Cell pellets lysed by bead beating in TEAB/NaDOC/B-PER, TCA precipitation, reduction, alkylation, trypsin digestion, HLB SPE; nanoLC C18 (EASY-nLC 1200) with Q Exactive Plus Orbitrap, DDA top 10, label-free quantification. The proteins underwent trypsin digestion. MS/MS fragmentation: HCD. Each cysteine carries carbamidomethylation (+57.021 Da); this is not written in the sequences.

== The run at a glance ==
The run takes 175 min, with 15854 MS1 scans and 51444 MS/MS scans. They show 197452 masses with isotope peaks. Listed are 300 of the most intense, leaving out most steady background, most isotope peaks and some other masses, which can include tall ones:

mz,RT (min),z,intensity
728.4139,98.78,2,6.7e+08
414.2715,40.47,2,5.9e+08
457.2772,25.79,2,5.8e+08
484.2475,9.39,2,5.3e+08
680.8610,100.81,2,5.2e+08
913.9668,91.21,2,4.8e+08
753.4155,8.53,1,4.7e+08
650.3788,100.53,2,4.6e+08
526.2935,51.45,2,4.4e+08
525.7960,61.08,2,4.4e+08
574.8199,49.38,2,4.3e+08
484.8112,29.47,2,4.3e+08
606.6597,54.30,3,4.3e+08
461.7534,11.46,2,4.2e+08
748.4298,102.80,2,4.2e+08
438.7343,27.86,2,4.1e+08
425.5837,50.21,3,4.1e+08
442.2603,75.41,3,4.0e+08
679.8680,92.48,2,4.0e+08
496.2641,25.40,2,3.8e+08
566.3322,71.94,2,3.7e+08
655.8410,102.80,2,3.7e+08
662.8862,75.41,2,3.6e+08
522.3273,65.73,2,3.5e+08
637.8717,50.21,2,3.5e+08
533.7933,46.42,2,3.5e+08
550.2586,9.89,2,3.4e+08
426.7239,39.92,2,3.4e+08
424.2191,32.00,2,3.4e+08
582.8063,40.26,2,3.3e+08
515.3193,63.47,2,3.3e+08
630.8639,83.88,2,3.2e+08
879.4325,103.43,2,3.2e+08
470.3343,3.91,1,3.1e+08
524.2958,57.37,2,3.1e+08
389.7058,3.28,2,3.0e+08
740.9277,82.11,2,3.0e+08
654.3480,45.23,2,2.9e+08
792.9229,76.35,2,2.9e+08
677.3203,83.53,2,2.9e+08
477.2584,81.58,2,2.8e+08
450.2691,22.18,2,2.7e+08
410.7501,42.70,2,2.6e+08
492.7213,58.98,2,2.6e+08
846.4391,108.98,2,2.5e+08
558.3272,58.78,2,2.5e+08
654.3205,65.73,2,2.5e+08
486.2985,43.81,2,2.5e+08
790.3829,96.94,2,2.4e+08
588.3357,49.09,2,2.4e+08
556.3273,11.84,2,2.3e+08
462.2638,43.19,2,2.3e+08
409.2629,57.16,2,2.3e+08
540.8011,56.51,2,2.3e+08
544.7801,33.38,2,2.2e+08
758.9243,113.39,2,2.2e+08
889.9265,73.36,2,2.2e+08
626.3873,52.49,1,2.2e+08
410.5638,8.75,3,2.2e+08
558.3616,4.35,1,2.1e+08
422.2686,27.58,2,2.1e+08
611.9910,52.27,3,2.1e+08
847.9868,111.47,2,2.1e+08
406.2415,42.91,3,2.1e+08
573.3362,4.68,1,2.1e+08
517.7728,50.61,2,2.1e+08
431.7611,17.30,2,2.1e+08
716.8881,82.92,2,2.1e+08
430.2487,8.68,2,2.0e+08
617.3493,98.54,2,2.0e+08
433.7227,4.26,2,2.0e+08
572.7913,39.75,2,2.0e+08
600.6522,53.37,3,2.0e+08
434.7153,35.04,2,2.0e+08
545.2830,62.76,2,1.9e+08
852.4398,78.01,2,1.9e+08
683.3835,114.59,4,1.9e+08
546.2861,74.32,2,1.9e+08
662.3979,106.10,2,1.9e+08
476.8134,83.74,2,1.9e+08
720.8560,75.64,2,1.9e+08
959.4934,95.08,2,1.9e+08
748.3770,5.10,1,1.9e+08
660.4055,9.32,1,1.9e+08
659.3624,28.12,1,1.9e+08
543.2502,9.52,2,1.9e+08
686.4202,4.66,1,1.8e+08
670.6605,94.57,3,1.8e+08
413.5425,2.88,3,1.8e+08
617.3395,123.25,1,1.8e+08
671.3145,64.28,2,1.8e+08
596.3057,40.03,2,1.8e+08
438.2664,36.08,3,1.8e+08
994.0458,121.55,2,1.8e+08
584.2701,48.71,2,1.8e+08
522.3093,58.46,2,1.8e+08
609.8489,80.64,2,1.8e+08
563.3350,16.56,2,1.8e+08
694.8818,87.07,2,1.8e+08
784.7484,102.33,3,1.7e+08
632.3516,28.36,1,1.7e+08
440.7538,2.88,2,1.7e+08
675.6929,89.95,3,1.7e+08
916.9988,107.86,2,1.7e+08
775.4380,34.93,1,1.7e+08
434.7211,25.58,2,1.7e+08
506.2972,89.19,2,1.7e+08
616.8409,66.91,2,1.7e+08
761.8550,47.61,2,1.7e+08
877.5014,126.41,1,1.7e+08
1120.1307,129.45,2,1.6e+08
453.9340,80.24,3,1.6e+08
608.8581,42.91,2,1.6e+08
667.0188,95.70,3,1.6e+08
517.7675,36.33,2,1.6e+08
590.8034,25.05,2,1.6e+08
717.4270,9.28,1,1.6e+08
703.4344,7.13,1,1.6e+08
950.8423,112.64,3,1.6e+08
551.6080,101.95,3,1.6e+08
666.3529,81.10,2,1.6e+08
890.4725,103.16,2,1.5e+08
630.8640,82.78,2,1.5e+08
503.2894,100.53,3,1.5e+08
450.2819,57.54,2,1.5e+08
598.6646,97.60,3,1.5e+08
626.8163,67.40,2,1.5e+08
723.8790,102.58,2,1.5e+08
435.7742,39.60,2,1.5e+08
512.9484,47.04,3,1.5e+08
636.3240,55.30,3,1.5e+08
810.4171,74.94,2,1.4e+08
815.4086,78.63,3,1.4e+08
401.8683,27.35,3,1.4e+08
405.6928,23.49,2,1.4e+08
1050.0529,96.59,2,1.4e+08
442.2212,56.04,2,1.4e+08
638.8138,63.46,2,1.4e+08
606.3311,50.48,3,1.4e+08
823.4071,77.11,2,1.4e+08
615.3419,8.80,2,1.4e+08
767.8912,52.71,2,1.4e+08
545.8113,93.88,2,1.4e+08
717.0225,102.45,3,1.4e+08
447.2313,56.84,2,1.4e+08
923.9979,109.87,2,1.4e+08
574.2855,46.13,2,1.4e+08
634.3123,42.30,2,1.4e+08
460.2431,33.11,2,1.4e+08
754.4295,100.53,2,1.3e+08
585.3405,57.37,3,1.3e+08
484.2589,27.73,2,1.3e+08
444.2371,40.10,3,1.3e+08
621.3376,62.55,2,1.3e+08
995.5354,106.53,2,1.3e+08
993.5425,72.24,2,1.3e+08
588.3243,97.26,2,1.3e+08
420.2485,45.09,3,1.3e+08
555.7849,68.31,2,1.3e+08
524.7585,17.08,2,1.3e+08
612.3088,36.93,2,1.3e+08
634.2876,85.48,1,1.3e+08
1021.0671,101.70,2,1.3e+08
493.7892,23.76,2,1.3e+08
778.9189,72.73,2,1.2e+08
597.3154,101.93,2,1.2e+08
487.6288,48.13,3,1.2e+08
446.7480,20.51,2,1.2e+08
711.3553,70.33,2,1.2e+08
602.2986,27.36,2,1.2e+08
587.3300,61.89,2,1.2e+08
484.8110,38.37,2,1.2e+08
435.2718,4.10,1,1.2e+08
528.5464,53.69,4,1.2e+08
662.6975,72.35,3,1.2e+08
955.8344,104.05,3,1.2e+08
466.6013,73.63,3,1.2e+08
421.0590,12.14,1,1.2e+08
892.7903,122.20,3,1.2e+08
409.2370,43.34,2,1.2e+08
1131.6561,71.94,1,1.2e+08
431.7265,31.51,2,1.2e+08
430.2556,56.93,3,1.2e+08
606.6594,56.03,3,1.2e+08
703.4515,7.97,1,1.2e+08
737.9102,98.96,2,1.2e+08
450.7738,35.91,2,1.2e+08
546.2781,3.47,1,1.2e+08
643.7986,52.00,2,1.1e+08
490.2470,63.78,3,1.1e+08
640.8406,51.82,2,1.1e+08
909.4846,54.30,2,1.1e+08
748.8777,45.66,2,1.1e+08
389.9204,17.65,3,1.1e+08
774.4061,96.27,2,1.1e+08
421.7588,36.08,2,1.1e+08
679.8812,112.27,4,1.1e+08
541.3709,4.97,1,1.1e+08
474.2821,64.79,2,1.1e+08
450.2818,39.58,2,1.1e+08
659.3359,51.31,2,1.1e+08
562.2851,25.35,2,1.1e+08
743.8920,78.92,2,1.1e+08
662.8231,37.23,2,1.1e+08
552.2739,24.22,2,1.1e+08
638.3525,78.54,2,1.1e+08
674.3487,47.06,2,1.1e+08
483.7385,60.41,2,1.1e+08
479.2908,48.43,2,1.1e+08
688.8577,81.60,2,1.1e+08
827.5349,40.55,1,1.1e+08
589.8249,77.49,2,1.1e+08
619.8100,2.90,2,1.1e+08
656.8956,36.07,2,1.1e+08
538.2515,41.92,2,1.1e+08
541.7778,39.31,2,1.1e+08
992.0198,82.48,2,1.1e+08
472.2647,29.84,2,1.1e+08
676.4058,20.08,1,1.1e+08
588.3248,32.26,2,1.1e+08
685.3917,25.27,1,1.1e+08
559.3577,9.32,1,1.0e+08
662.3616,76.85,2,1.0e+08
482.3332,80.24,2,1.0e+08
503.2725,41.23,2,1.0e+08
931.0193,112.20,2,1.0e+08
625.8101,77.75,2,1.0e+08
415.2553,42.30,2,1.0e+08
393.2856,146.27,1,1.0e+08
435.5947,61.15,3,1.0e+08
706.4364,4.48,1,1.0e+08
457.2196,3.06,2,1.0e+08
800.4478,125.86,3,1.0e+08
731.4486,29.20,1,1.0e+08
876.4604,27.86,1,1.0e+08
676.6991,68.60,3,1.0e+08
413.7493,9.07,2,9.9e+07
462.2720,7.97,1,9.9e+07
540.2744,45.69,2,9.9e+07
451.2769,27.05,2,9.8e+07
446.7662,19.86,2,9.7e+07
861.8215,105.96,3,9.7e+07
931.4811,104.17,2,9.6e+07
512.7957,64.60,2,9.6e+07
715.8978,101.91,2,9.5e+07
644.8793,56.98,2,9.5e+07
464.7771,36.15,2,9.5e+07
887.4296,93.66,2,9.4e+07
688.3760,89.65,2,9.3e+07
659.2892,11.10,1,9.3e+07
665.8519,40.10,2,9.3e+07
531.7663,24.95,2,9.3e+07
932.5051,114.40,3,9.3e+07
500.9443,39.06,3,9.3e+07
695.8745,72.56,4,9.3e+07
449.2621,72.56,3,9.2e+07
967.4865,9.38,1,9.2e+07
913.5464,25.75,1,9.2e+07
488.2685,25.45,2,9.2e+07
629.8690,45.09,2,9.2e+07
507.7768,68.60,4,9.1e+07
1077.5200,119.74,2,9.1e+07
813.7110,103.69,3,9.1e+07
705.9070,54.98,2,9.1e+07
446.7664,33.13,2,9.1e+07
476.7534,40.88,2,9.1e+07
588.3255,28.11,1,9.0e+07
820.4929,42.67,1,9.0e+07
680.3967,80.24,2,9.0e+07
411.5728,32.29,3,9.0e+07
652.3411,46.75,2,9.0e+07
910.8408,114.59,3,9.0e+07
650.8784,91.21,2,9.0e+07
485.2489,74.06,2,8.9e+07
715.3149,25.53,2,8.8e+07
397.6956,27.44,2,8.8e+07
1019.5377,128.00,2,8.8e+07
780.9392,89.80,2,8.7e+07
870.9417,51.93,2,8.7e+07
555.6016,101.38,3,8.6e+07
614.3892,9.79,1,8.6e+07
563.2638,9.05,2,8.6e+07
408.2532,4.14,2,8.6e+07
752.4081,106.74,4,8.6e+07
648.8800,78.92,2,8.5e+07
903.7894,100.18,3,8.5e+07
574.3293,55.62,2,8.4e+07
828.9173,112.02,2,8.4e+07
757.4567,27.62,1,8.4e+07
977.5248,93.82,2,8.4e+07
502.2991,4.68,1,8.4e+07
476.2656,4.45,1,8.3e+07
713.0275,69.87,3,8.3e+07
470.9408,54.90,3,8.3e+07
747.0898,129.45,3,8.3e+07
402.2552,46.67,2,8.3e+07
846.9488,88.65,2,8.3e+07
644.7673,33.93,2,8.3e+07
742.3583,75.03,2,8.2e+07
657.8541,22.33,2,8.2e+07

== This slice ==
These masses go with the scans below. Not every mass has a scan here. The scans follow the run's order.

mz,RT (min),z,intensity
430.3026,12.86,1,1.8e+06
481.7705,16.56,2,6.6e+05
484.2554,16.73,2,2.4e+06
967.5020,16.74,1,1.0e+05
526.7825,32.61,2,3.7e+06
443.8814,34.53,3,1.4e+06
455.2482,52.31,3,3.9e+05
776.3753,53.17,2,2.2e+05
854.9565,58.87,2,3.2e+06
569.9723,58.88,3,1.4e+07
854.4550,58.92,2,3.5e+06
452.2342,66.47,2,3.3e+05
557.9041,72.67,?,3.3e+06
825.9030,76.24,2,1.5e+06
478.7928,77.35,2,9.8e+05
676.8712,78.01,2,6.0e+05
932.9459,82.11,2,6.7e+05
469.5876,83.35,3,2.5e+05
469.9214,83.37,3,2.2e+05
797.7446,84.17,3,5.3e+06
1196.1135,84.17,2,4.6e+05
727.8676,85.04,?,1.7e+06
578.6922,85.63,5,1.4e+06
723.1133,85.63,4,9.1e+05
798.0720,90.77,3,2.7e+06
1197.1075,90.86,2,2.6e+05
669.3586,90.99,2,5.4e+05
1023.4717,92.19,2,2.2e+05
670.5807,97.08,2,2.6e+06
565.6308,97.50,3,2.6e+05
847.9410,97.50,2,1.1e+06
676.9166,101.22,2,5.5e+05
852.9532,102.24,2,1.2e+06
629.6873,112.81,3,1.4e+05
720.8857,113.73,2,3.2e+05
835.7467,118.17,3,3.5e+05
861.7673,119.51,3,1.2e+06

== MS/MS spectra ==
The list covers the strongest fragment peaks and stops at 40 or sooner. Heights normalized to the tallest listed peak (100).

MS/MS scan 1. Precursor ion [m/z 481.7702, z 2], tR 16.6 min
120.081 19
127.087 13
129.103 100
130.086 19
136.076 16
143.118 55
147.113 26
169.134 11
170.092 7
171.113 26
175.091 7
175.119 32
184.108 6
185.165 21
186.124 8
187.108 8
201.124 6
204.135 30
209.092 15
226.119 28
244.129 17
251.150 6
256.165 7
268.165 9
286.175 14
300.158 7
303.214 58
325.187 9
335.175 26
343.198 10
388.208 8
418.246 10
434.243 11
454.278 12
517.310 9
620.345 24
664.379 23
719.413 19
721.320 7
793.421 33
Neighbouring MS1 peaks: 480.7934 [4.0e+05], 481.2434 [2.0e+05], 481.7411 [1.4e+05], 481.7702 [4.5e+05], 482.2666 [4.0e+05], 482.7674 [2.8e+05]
Top candidate: DKVSVVMGK, 99%
Peak annotations: 129.10 [y1-H2O+], 130.09 [y1-NH3+], 147.11 [y1+], 186.12 [y2-H2O+], 187.11 [y2-NH3+], 204.14 [y2+], 226.12 [b2-H2O+], 244.13 [b2+], 268.17 [int VSV-H2O], 286.18 [int VSV], 325.19 [b3-H2O+], 335.18 [y3+], 343.20 [b3+], 434.24 [y4+], 620.35 [y6+], 719.41 [y7+]

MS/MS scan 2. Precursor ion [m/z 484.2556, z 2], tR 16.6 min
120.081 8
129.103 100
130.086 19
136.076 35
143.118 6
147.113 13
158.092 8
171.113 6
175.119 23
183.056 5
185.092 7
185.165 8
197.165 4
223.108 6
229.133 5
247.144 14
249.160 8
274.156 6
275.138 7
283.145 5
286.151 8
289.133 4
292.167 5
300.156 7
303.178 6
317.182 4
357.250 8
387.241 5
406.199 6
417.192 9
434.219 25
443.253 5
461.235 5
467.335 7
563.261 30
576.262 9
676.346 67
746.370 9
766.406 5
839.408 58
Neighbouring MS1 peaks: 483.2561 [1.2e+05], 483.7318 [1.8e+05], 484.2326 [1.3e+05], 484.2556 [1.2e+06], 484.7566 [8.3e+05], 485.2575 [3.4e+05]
Top candidate: KYIEMGAR, 99%
Peak annotations: 136.08 [imm Y], 158.09 [y1-NH3+], 175.12 [y1+], 229.13 [y2-NH3+], 274.16 [b2-H2O+], 275.14 [b2-NH3+], 286.15 [y3-NH3+], 292.17 [b2+], 303.18 [y3+], 387.24 [b3-H2O+], 406.20 [int YIE], 417.19 [y4-NH3+], 434.22 [y4+], 563.26 [y5+], 676.35 [y6+], 839.41 [y7+]

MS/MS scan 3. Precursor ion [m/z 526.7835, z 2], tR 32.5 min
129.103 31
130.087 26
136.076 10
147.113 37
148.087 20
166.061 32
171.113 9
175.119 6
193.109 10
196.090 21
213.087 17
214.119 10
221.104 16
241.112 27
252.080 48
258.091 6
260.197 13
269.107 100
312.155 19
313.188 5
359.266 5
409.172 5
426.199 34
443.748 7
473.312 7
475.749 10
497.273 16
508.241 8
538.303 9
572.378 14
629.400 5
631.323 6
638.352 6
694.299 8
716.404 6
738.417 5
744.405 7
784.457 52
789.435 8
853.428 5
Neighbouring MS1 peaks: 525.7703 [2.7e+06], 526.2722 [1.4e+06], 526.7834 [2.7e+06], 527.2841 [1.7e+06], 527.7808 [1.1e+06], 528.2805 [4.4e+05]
Top candidate: MHPDVNVLK, 99%
Peak annotations: 129.10 [y1-H2O+], 130.09 [y1-NH3+], 147.11 [y1+], 213.09 [int PD], 214.12 [int VN], 241.11 [a2+], 260.20 [y2+], 269.11 [b2+], 312.16 [int PDV], 313.19 [int VNV], 359.27 [y3+], 426.20 [int PDVN], 473.31 [y4+], 572.38 [y5+], 638.35 [int PDVNVL], 694.30 [b6+], 784.46 [y7+]

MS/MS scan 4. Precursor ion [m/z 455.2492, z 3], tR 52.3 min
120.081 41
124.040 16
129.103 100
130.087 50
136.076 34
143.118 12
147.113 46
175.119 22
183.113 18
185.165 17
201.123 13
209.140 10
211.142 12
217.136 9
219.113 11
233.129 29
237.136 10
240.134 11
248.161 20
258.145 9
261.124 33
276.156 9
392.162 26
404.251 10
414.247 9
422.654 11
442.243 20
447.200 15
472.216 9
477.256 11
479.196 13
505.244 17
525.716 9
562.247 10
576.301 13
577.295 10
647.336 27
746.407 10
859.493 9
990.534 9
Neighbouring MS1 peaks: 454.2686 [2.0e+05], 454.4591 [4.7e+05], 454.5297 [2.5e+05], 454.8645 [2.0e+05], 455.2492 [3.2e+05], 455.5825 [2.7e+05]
Top candidate: IPYMLVAGDKEK, 99%
Peak annotations: 129.10 [y1-H2O+], 130.09 [y1-NH3+], 136.08 [imm Y], 147.11 [y1+], 211.14 [b2+], 258.15 [y2-H2O+], 276.16 [y2+], 392.16 [int PYM], 404.25 [y3+], 477.26 [a4+], 505.24 [b4+], 576.30 [y5+], 577.30 [y10++], 647.34 [y6+], 746.41 [y7+], 859.49 [y8+], 990.53 [y9+]

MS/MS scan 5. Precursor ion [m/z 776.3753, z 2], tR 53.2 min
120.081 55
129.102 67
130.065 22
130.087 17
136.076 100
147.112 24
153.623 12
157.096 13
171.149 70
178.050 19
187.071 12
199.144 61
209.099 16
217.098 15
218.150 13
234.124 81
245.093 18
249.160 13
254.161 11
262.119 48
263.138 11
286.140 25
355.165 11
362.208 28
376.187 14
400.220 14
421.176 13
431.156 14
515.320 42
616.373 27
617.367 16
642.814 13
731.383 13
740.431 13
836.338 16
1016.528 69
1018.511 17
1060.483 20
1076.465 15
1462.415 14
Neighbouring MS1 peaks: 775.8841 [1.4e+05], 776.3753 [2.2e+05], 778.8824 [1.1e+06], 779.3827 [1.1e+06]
Top candidate: NFTGDPSTDTPSLAK via the M+1 peak, 99%
Peak annotations: 120.08 [imm F], 129.10 [y1-H2O+], 130.09 [y1-NH3+], 147.11 [y1+], 218.15 [y2+], 234.12 [a2+], 245.09 [b2-NH3+], 262.12 [b2+], 286.14 [int PST], 515.32 [y5+], 616.37 [y6+], 731.38 [y7+], 1016.53 [y10+]

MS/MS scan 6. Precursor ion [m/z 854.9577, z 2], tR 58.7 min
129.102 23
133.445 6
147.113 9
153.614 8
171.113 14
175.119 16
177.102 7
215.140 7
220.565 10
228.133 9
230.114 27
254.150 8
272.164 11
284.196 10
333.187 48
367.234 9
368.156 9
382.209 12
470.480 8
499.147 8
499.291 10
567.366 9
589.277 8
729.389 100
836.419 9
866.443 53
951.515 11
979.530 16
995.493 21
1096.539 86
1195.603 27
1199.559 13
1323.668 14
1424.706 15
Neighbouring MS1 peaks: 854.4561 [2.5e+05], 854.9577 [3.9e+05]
Top candidate: IGITQVTEHPALDSAR via the M+1 peak, 99%
Peak annotations: 171.11 [b2+], 175.12 [y1+], 215.14 [int IT], 228.13 [int QV], 230.11 [int TQ], 284.20 [b3+], 333.19 [y3+], 367.23 [b4-H2O+], 368.16 [int TEH], 729.39 [y7+], 866.44 [y8+], 979.53 [b9+], 995.49 [y9+], 1096.54 [y10+], 1195.60 [y11+], 1323.67 [y12+], 1424.71 [y13+]

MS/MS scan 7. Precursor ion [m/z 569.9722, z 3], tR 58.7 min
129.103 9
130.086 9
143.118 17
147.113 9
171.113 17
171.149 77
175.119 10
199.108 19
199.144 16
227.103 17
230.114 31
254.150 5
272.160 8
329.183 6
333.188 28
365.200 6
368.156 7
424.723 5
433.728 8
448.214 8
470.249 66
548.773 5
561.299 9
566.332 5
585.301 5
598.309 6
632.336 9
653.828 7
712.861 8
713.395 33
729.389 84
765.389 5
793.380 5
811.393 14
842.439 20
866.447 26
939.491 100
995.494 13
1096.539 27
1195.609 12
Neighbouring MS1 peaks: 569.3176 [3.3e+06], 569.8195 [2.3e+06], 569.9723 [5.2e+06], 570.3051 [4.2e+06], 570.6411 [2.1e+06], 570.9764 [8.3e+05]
Top candidate: IGITQVTEHPALDSAR, 99%
Peak annotations: 143.12 [a2+], 171.11 [b2+], 175.12 [y1+], 254.15 [int GIT-H2O], 272.16 [int GIT], 329.18 [int TQV], 333.19 [y3+], 365.20 [y7++], 368.16 [int TEH], 424.72 [y8-H2O++], 433.73 [y8++], 448.21 [y4+], 548.77 [y10++], 561.30 [y5+], 598.31 [y11++], 632.34 [y6+], 653.83 [y12-NH3++], 712.86 [y13++], 729.39 [y7+], 866.45 [y8+], 995.49 [y9+], 1096.54 [y10+], 1195.61 [y11+]

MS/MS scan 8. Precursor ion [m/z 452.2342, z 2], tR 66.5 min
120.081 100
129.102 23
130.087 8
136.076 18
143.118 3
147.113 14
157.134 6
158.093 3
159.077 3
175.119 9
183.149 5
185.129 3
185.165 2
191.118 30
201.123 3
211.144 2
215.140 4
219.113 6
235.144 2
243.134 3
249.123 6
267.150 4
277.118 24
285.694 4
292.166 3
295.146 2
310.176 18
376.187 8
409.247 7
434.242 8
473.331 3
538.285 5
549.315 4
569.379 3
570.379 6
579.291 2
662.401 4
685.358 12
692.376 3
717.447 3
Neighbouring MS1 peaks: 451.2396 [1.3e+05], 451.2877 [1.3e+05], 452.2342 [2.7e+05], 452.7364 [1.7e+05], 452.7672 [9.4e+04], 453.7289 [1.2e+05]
Top candidate: AFFEVYK, 99%
Peak annotations: 120.08 [imm F], 129.10 [y1-H2O+], 130.09 [y1-NH3+], 136.08 [imm Y], 147.11 [y1+], 191.12 [a2+], 219.11 [b2+], 249.12 [int FE-CO], 267.15 [int FF-CO], 277.12 [int FE], 292.17 [y2-H2O+], 295.15 [int FF], 310.18 [y2+], 376.19 [int FEV], 409.25 [y3+], 538.29 [y4+], 685.36 [y5+]

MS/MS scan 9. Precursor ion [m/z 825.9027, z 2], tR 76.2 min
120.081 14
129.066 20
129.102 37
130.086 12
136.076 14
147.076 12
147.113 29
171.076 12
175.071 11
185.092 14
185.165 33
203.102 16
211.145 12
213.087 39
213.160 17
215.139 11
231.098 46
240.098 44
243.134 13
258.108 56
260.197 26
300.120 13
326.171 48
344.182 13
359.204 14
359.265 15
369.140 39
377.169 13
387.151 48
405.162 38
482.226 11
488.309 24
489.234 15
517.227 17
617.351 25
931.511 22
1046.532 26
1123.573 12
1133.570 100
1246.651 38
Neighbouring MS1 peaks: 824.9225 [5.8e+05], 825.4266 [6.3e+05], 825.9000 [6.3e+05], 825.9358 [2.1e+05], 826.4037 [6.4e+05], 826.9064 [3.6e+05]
Top candidate: SSTEISDSNIEEVIK, 90%
Peak annotations: 129.10 [y1-H2O+], 130.09 [y1-NH3+], 147.08 [a2+], 147.11 [y1+], 175.07 [b2+], 185.17 [int VI-CO], 203.10 [int TE-CO], 213.09 [int TE-H2O], 213.16 [int VI], 215.14 [int EI-CO], 231.10 [int TE], 243.13 [int EI], 258.11 [b3-H2O+], 260.20 [y2+], 326.17 [int TEI-H2O], 344.18 [int TEI], 359.27 [y3+], 377.17 [a4+], 387.15 [b4-H2O+], 405.16 [b4+], 488.31 [y4+], 617.35 [y5+], 931.51 [y8+], 1046.53 [y9+], 1133.57 [y10+], 1246.65 [y11+]

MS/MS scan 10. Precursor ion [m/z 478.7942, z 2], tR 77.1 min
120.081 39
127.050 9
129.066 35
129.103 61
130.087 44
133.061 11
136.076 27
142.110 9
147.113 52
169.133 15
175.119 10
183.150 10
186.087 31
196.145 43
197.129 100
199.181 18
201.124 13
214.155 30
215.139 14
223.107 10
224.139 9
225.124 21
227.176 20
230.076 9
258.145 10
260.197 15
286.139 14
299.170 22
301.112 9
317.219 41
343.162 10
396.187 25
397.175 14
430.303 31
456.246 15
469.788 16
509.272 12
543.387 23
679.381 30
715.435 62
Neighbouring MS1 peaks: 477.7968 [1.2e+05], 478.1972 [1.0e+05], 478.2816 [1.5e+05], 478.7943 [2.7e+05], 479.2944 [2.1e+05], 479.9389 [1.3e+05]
Top candidate: QIGDILGIK, 99%
Peak annotations: 129.10 [y1-H2O+], 130.09 [y1-NH3+], 147.11 [y1+], 199.18 [int IL-CO], 214.16 [a2+], 224.14 [b2-H2O+], 225.12 [b2-NH3+], 227.18 [int IL], 260.20 [y2+], 286.14 [int IGD], 299.17 [b3+], 317.22 [y3+], 396.19 [b4-H2O+], 397.18 [b4-NH3+], 430.30 [y4+], 469.79 [prec-H2O++], 509.27 [b5-H2O+], 543.39 [y5+], 679.38 [b7-H2O+], 715.44 [y7+]

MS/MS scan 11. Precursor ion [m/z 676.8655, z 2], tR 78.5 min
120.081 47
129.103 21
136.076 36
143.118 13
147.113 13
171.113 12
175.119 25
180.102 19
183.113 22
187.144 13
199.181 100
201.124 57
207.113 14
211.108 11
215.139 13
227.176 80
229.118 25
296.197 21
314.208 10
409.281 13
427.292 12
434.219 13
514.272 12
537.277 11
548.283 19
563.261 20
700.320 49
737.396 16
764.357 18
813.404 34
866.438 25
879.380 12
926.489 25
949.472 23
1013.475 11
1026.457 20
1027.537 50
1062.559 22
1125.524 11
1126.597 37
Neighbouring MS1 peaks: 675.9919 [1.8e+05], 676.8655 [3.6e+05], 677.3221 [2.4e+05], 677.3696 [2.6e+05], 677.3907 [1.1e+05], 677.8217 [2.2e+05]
Top candidate: LIIM[Oxidation]ETVNTFR, 99%
Peak annotations: 120.08 [imm F], 175.12 [y1+], 199.18 [a2+], 227.18 [b2+], 537.28 [y4+], 737.40 [y6+], 866.44 [y7+], 949.47 [y8-CH4SO+], 1013.48 [y8+], 1062.56 [y9-CH4SO+]
Likely also present: ILVTLLHEMQR, charge 2, m/z 676.89; its peaks: 427.29 [b4+], 434.22 [y3+], 563.26 [y4+], 700.32 [y5+], 813.40 [y6+], 926.49 [y7+], 1027.54 [y8+]

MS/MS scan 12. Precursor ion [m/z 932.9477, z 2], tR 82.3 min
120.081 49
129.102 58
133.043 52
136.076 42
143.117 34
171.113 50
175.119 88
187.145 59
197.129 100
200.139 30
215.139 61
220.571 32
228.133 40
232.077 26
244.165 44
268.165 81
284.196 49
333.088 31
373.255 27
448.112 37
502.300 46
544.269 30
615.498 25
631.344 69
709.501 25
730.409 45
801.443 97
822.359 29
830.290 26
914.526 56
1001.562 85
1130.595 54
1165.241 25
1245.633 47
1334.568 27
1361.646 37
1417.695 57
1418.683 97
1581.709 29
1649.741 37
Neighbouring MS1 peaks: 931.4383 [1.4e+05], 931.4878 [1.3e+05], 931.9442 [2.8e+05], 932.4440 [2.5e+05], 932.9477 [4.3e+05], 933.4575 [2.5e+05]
Top candidate: ITACGDDESLAVEEVVR via the M+2 peak, 99%
Peak annotations: 133.04 [imm C(cam)], 143.12 [int AV-CO], 171.11 [int AV], 175.12 [y1+], 187.15 [a2+], 197.13 [b2-H2O+], 215.14 [b2+], 232.08 [int AC], 268.17 [b3-H2O+], 284.20 [int LAV], 333.09 [int CGD], 373.26 [y3+], 448.11 [int CGDD], 502.30 [y4+], 631.34 [y5+], 730.41 [y6+], 801.44 [y7+], 914.53 [y8+], 1001.56 [y9+], 1130.60 [y10+], 1245.63 [y11+], 1417.70 [y13+]

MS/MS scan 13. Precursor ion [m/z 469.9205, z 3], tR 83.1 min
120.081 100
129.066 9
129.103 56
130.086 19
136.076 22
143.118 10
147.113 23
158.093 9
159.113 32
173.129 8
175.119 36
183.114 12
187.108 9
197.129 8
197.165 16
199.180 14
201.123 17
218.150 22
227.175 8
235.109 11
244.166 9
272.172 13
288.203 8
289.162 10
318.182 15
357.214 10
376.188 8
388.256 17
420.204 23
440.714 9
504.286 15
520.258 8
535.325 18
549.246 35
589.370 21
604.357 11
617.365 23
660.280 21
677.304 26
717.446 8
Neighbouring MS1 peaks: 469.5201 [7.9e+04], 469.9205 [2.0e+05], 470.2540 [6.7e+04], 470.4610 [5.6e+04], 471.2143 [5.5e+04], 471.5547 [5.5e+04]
Top candidate: KLDFILQEMNR via the M+1 peak, 99%
Peak annotations: 120.08 [imm F], 158.09 [y1-NH3+], 175.12 [y1+], 199.18 [int IL-CO], 227.18 [int IL], 289.16 [y2+], 357.21 [b3+], 376.19 [int LDF], 420.20 [y3+], 504.29 [b4+], 549.25 [y4+], 589.37 [a5+], 617.37 [b5+], 660.28 [y5-NH3+], 677.30 [y5+]

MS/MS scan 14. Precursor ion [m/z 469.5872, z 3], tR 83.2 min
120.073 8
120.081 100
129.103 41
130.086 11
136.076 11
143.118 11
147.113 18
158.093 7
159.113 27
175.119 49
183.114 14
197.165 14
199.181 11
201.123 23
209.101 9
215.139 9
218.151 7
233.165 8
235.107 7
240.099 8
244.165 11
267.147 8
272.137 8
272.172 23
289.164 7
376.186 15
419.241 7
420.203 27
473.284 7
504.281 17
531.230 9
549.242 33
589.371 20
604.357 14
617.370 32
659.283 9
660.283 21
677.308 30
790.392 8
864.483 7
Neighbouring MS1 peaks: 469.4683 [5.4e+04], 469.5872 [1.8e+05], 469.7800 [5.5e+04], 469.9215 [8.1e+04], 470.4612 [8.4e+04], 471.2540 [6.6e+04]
Top candidate: KLDFILQEMNR, 99%
Peak annotations: 120.08 [imm F], 158.09 [y1-NH3+], 175.12 [y1+], 272.14 [y2-NH3+], 289.16 [y2+], 376.19 [int LDF], 420.20 [y3+], 504.28 [b4+], 531.23 [y4-H2O+], 549.24 [y4+], 589.37 [a5+], 617.37 [b5+], 659.28 [y5-H2O+], 660.28 [y5-NH3+], 677.31 [y5+], 790.39 [y6+]

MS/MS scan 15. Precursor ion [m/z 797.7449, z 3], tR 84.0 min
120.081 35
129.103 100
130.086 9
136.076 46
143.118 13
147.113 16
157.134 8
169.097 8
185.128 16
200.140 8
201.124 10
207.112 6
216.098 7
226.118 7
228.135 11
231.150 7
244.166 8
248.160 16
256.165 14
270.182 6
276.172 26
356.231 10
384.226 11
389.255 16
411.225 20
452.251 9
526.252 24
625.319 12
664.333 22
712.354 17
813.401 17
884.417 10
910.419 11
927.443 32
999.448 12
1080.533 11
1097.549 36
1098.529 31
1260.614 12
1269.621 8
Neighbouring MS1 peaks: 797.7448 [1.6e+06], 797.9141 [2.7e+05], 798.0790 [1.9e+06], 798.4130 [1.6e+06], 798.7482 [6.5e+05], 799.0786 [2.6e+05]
Top candidate: FKINDKNLSAYGLNTSVDYTK, 99%
Peak annotations: 120.08 [imm F], 129.10 [y1-H2O+], 130.09 [y1-NH3+], 136.08 [imm Y], 147.11 [y1+], 200.14 [int IN-CO], 201.12 [int LS], 216.10 [int NT], 228.14 [int IN], 248.16 [y2+], 276.17 [b2+], 356.23 [int KIN], 389.26 [b3+], 411.23 [y3+], 526.25 [y4+], 625.32 [y5+], 712.35 [y6+], 813.40 [y7+], 910.42 [y8-NH3+], 927.44 [y8+], 1080.53 [y10-NH3+], 1097.55 [y10+], 1260.61 [y11+]

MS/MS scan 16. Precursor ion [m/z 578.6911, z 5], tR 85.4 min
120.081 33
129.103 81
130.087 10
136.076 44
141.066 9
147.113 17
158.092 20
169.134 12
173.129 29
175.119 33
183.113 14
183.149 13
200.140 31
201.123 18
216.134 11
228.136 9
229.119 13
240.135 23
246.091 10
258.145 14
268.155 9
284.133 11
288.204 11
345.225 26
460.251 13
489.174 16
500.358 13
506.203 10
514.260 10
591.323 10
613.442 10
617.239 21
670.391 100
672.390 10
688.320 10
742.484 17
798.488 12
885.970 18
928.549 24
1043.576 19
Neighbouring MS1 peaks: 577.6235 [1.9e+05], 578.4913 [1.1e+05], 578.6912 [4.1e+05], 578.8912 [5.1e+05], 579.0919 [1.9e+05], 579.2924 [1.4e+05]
Top candidate: MNDQQLGSLMGDIKDNDSKKPIDVAR via the M+1 peak, 90%
Peak annotations: 158.09 [y1-NH3+], 175.12 [y1+], 240.14 [int LGS-H2O], 246.09 [b2+], 258.15 [int LGS], 345.23 [y3+], 460.25 [y4+], 489.17 [b4+], 617.24 [b5+], 670.39 [y6+], 798.49 [y7+], 885.97 [y16++]

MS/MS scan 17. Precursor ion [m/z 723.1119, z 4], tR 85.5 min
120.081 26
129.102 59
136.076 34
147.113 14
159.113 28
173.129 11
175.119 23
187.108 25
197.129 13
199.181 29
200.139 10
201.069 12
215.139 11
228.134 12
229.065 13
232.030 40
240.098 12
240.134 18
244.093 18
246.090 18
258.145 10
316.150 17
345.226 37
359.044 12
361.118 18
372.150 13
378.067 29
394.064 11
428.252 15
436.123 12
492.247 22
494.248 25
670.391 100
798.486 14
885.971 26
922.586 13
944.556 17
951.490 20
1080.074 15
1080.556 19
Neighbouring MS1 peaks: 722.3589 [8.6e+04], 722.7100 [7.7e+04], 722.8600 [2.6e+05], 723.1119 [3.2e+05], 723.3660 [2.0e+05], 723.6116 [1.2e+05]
Top candidate: MNDQQLGSLMGDIKDNDSKKPIDVAR via the M+1 peak, 90%
Peak annotations: 175.12 [y1+], 229.07 [b2-NH3+], 240.13 [int LGS-H2O], 246.09 [b2+], 258.15 [int LGS], 345.23 [y3+], 361.12 [b3+], 372.15 [int DQQ], 670.39 [y6+], 798.49 [y7+], 885.97 [y16++], 951.49 [y17++], 1080.07 [y20++]

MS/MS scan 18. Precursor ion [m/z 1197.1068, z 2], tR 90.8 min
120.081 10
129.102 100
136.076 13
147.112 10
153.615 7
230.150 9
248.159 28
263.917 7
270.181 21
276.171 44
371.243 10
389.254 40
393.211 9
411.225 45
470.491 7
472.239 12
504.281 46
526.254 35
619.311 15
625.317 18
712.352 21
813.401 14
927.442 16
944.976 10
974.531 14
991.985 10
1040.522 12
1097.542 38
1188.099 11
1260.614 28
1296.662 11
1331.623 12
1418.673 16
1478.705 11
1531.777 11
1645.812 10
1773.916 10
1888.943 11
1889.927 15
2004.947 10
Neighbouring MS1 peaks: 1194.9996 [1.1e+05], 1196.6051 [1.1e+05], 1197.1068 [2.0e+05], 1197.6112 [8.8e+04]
Top candidate: FKIN[Deamidated]DKNLSAYGLNTSVDYTK via the M+1 peak, 90%
Peak annotations: 120.08 [imm F], 129.10 [y1-H2O+], 136.08 [imm Y], 147.11 [y1+], 230.15 [y2-H2O+], 248.16 [y2+], 276.17 [b2+], 371.24 [b3-H2O+], 389.25 [b3+], 393.21 [y3-H2O+], 411.23 [y3+], 472.24 [int KIN[Deamidated]D], 504.28 [b4+], 526.25 [y4+], 619.31 [b5+], 625.32 [y5+], 712.35 [y6+], 813.40 [y7+], 927.44 [y8+], 944.98 [y17++], 974.53 [b8+], 1040.52 [y9+], 1097.54 [y10+], 1188.10 [prec-NH3++], 1260.61 [y11+], 1331.62 [y12+], 1418.67 [y13+], 1531.78 [y14+], 1645.81 [y15+], 1773.92 [y16+], 1888.94 [y17+]

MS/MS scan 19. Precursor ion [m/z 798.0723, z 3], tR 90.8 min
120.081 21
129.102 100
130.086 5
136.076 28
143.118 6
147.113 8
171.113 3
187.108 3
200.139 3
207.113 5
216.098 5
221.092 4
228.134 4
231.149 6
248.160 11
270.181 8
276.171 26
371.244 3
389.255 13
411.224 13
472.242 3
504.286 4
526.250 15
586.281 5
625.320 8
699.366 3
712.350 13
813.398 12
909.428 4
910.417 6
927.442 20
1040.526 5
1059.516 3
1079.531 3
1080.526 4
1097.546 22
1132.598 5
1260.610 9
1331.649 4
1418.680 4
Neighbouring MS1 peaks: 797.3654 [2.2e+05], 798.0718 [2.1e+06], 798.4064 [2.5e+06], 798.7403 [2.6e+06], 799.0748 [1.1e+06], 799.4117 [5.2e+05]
Compared with scan 15, the neutral mass is about 0.98 Da heavier. Shared peaks include scan 15's y3+, y4+, y5+, y6+, y7+, y8+, y10+ and y11+.
Top candidate: FKIN[Deamidated]DKNLSAYGLNTSVDYTK, 80% or FKINDKN[Deamidated]LSAYGLNTSVDYTK, 10%
Peak annotations, assuming the first: 120.08 [imm F], 129.10 [y1-H2O+], 130.09 [y1-NH3+], 136.08 [imm Y], 143.12 [int GL-CO], 147.11 [y1+], 171.11 [int GL], 187.11 [int SV], 200.14 [int NL-CO], 216.10 [int NT], 221.09 [int YG], 228.13 [int NL], 248.16 [y2+], 276.17 [b2+], 371.24 [b3-H2O+], 389.26 [b3+], 411.22 [y3+], 472.24 [int KIN[Deamidated]D], 504.29 [b4+], 526.25 [y4+], 625.32 [y5+], 712.35 [y6+], 813.40 [y7+], 909.43 [y8-H2O+], 910.42 [y8-NH3+], 927.44 [y8+], 1040.53 [y9+], 1079.53 [y10-H2O+], 1080.53 [y10-NH3+], 1097.55 [y10+], 1132.60 [b10+], 1260.61 [y11+], 1331.65 [y12+], 1418.68 [y13+]

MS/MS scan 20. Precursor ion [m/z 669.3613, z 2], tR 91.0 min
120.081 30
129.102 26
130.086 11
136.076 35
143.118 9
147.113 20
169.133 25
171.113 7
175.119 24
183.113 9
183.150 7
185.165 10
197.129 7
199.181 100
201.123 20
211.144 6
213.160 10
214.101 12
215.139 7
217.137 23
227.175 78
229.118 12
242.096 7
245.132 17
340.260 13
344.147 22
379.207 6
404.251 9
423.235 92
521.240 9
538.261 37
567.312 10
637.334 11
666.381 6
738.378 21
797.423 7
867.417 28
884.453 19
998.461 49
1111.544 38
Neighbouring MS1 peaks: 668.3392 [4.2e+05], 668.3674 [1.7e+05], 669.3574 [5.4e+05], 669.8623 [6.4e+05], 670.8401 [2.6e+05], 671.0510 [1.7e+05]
Against scan 11, the neutral mass is about 15.01 Da lighter. The peaks in common include scan 11's b2+ and y1+. Moved by the same mass: scan 11's y8+ to 998.46.
Top candidate: LIIMETVN[Deamidated]TFR, 99%
Peak annotations: 120.08 [imm F], 175.12 [y1+], 183.11 [int TV-H2O], 199.18 [a2+], 201.12 [int TV], 217.14 [int IM-CO], 227.18 [b2+], 245.13 [int IM], 340.26 [b3+], 423.24 [y3+], 521.24 [y4-NH3+], 538.26 [y4+], 637.33 [y5+], 738.38 [y6+], 867.42 [y7+], 998.46 [y8+], 1111.54 [y9+]

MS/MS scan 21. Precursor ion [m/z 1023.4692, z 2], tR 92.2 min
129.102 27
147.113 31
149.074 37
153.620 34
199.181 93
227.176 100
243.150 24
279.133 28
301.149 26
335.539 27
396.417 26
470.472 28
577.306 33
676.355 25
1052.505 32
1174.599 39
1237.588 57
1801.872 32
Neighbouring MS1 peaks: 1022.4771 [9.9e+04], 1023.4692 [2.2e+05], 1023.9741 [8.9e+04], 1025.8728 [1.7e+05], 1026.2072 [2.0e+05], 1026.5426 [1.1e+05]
Top candidate: IIMCSAMGQQTM[Oxidation]VMDAIK via the M+2 peak, 80% or IIMCSAMGQQTMVM[Oxidation]DAIK via the M+2 peak, 5%
Peak annotations, assuming the first: 129.10 [y1-H2O+], 147.11 [y1+], 199.18 [a2+], 227.18 [b2+], 577.31 [y5+], 1052.51 [y9+], 1237.59 [y11+]

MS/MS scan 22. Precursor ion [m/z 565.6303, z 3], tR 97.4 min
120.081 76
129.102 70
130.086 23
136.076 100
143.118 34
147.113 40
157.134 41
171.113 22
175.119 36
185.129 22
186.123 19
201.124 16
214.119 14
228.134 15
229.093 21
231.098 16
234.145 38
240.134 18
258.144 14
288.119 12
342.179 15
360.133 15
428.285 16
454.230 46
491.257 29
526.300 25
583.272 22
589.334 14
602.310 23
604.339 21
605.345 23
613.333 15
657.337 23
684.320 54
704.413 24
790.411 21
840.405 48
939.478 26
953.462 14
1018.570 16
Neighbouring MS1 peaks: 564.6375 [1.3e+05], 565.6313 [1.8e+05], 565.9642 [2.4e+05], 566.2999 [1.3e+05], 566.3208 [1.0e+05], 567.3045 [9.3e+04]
Top candidate: ALINNMVVGVTEGYSK, 99%
Peak annotations: 129.10 [y1-H2O+], 130.09 [y1-NH3+], 136.08 [imm Y], 147.11 [y1+], 157.13 [a2+], 185.13 [b2+], 201.12 [int VT], 228.13 [int IN], 229.09 [int NN], 231.10 [int TE], 234.15 [y2+], 240.13 [int GVT-H2O], 258.14 [int GVT], 288.12 [int TEG], 342.18 [int INN], 360.13 [int NNM], 454.23 [y4+], 526.30 [b5+], 583.27 [y5+], 657.34 [b6+], 684.32 [y6+], 840.41 [y8+], 939.48 [y9+]

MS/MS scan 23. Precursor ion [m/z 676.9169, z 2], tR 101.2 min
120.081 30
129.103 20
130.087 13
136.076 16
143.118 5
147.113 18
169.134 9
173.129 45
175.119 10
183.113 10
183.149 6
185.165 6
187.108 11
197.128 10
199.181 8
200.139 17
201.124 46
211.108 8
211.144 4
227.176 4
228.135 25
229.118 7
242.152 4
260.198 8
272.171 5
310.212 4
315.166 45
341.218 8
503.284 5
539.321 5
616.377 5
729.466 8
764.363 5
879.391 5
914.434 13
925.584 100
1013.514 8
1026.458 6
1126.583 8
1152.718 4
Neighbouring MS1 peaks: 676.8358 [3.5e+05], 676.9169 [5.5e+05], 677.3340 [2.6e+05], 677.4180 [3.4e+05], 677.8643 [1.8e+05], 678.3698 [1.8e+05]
Top candidate: SINIPVISAAVIR, 99%
Peak annotations: 169.13 [int PV-CO], 173.13 [a2+], 175.12 [y1+], 183.11 [b2-H2O+], 183.15 [int IP-CO], 197.13 [int PV], 200.14 [int IN-CO], 201.12 [b2+], 211.14 [int IP], 228.14 [int IN], 242.15 [int AAV], 310.21 [int IPV], 315.17 [b3+], 341.22 [int INI], 539.32 [int PVISAA], 616.38 [y6+], 729.47 [y7+], 925.58 [y9+], 1152.72 [y11+]

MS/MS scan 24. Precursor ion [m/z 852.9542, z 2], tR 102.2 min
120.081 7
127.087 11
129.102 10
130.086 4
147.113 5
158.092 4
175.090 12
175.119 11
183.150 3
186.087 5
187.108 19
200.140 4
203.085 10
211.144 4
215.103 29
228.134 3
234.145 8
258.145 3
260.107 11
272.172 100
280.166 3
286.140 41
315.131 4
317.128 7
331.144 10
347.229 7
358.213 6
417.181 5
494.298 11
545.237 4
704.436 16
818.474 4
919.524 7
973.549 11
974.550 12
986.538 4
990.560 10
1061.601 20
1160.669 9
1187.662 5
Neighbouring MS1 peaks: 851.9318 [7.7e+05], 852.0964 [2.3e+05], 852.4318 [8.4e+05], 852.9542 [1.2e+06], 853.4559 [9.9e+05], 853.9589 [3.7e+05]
Top candidate: DVAMQVAATNPLFLSK, 99%
Peak annotations: 120.08 [imm F], 129.10 [y1-H2O+], 130.09 [y1-NH3+], 147.11 [y1+], 175.09 [int AM-CO], 183.15 [int PL-CO], 187.11 [a2+], 200.14 [int QV-CO], 203.09 [int AM], 211.14 [int PL], 215.10 [b2+], 228.13 [int QV], 234.15 [y2+], 258.15 [a3+], 260.11 [int MQ], 286.14 [b3+], 331.14 [int AMQ], 347.23 [y3+], 358.21 [int PLF], 417.18 [b4+], 494.30 [y4+], 545.24 [b5+], 704.44 [y6+], 818.47 [y7+], 919.52 [y8+], 990.56 [y9+], 1061.60 [y10+], 1160.67 [y11+]

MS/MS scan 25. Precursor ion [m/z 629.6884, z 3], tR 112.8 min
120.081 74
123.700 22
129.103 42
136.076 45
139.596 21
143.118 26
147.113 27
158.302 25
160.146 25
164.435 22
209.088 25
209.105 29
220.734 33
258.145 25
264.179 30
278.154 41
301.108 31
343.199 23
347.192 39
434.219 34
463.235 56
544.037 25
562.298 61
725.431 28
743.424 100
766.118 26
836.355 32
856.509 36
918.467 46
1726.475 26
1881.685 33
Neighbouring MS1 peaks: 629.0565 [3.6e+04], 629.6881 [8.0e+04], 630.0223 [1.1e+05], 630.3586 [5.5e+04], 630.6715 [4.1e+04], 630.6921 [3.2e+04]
Top candidate: YRNPVLILGDAIVGQMK, 99%
Peak annotations: 129.10 [y1-H2O+], 136.08 [imm Y], 147.11 [y1+], 278.15 [y2+], 434.22 [b3+], 463.24 [y4+], 562.30 [y5+], 743.42 [b6+], 856.51 [b7+], 918.47 [y9+]

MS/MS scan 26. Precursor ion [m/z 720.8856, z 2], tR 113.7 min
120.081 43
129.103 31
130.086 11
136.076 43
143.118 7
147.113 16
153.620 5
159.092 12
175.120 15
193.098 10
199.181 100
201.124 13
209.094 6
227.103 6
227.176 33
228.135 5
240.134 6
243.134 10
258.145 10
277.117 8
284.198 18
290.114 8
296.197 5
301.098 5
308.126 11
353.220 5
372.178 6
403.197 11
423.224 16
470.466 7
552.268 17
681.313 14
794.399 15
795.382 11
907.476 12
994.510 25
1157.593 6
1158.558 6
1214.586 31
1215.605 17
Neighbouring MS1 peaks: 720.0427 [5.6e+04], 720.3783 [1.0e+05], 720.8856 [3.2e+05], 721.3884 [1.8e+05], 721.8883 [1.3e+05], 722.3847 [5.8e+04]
Top candidate: ILGYSILEEFEK, 99%
Peak annotations: 120.08 [imm F], 129.10 [y1-H2O+], 130.09 [y1-NH3+], 136.08 [imm Y], 147.11 [y1+], 199.18 [a2+], 201.12 [int SI], 227.18 [b2+], 243.13 [int LE], 258.15 [y2-H2O+], 277.12 [int EF], 284.20 [b3+], 290.11 [int GYS-H2O], 308.13 [int GYS], 372.18 [int LEE], 423.22 [y3+], 552.27 [y4+], 681.31 [y5+], 794.40 [y6+], 907.48 [y7+], 994.51 [y8+], 1214.59 [y10+]

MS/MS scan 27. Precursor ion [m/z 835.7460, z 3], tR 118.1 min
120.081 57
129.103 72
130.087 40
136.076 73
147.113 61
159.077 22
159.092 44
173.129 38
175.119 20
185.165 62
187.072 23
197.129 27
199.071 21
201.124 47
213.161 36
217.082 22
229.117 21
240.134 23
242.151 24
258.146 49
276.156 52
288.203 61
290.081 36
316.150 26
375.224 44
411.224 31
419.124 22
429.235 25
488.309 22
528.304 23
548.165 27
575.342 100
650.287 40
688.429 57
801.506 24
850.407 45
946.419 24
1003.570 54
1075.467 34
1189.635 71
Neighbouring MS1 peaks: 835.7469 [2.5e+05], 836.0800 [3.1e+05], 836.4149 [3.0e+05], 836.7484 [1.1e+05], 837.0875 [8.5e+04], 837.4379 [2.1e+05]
Top candidate: VLSEVCEEEIQGESDLISIVEK, 99%
Peak annotations: 129.10 [y1-H2O+], 130.09 [y1-NH3+], 147.11 [y1+], 159.08 [int GE-CO], 173.13 [int LS-CO], 185.17 [a2+], 187.07 [int GE], 199.07 [int SE-H2O], 201.12 [int LS], 213.16 [b2+], 217.08 [int SE], 229.12 [int EV], 242.15 [int IQ], 258.15 [y2-H2O+], 276.16 [y2+], 290.08 [int CE], 316.15 [int SEV], 375.22 [y3+], 411.22 [b4-H2O+], 419.12 [int CEE], 429.24 [b4+], 488.31 [y4+], 528.30 [b5+], 548.17 [int CEEE], 575.34 [y5+], 688.43 [y6+], 801.51 [y7+], 946.42 [b8+], 1003.57 [y9+], 1075.47 [b9+], 1189.64 [y11+]

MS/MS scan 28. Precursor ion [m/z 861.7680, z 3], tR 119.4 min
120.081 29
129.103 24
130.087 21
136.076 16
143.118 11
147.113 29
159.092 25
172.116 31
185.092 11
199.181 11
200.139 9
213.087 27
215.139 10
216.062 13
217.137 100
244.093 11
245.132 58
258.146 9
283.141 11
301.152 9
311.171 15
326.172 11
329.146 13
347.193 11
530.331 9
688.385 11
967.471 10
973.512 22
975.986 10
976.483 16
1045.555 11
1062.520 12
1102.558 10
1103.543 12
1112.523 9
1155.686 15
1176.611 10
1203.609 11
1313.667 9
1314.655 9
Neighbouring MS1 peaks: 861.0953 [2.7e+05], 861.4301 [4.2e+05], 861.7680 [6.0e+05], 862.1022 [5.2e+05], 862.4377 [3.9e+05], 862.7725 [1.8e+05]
Top candidate: EGGISLLHCITAQTEGEVNQWIK, 90%
Peak annotations: 129.10 [y1-H2O+], 130.09 [y1-NH3+], 147.11 [y1+], 159.09 [imm W], 244.09 [b3+], 258.15 [int GIS], 283.14 [int TAQ-H2O], 301.15 [int TAQ], 688.39 [y5+], 967.47 [b9+], 973.51 [y8+], 1102.56 [y9+], 1203.61 [y10+], 1313.67 [y11-H2O+], 1314.66 [y11-NH3+]

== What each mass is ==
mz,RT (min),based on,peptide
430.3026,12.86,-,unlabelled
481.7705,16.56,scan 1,DKVSVVMGK
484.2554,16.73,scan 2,KYIEMGAR
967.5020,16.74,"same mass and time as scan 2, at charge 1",KYIEMGAR
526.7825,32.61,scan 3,MHPDVNVLK
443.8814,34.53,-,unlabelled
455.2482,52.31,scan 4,IPYMLVAGDKEK
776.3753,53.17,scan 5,NFTGDPSTDTPSLAK via the M+1 peak
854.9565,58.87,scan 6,IGITQVTEHPALDSAR via the M+1 peak
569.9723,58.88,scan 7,IGITQVTEHPALDSAR
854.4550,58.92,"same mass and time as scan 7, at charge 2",IGITQVTEHPALDSAR
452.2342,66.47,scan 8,AFFEVYK
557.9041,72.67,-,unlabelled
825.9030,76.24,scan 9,SSTEISDSNIEEVIK
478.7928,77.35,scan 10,QIGDILGIK
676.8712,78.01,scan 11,LIIM[Oxidation]ETVNTFR
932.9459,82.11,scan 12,ITACGDDESLAVEEVVR via the M+2 peak
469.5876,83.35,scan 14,KLDFILQEMNR
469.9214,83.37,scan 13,KLDFILQEMNR via the M+1 peak
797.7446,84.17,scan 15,FKINDKNLSAYGLNTSVDYTK
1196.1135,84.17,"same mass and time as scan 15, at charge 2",FKINDKNLSAYGLNTSVDYTK
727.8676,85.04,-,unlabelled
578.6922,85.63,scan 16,MNDQQLGSLMGDIKDNDSKKPIDVAR via the M+1 peak
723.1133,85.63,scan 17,MNDQQLGSLMGDIKDNDSKKPIDVAR via the M+1 peak
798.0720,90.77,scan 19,FKIN[Deamidated]DKNLSAYGLNTSVDYTK (site uncertain)
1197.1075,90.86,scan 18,FKIN[Deamidated]DKNLSAYGLNTSVDYTK via the M+1 peak
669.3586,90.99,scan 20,LIIMETVN[Deamidated]TFR
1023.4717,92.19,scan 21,IIMCSAMGQQTM[Oxidation]VMDAIK via the M+2 peak (site uncertain)
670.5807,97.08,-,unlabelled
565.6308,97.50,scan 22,ALINNMVVGVTEGYSK
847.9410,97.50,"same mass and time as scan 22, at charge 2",ALINNMVVGVTEGYSK
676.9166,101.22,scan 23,SINIPVISAAVIR
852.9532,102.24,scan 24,DVAMQVAATNPLFLSK
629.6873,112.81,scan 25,YRNPVLILGDAIVGQMK
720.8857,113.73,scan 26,ILGYSILEEFEK
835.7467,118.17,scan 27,VLSEVCEEEIQGESDLISIVEK
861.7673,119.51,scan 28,EGGISLLHCITAQTEGEVNQWIK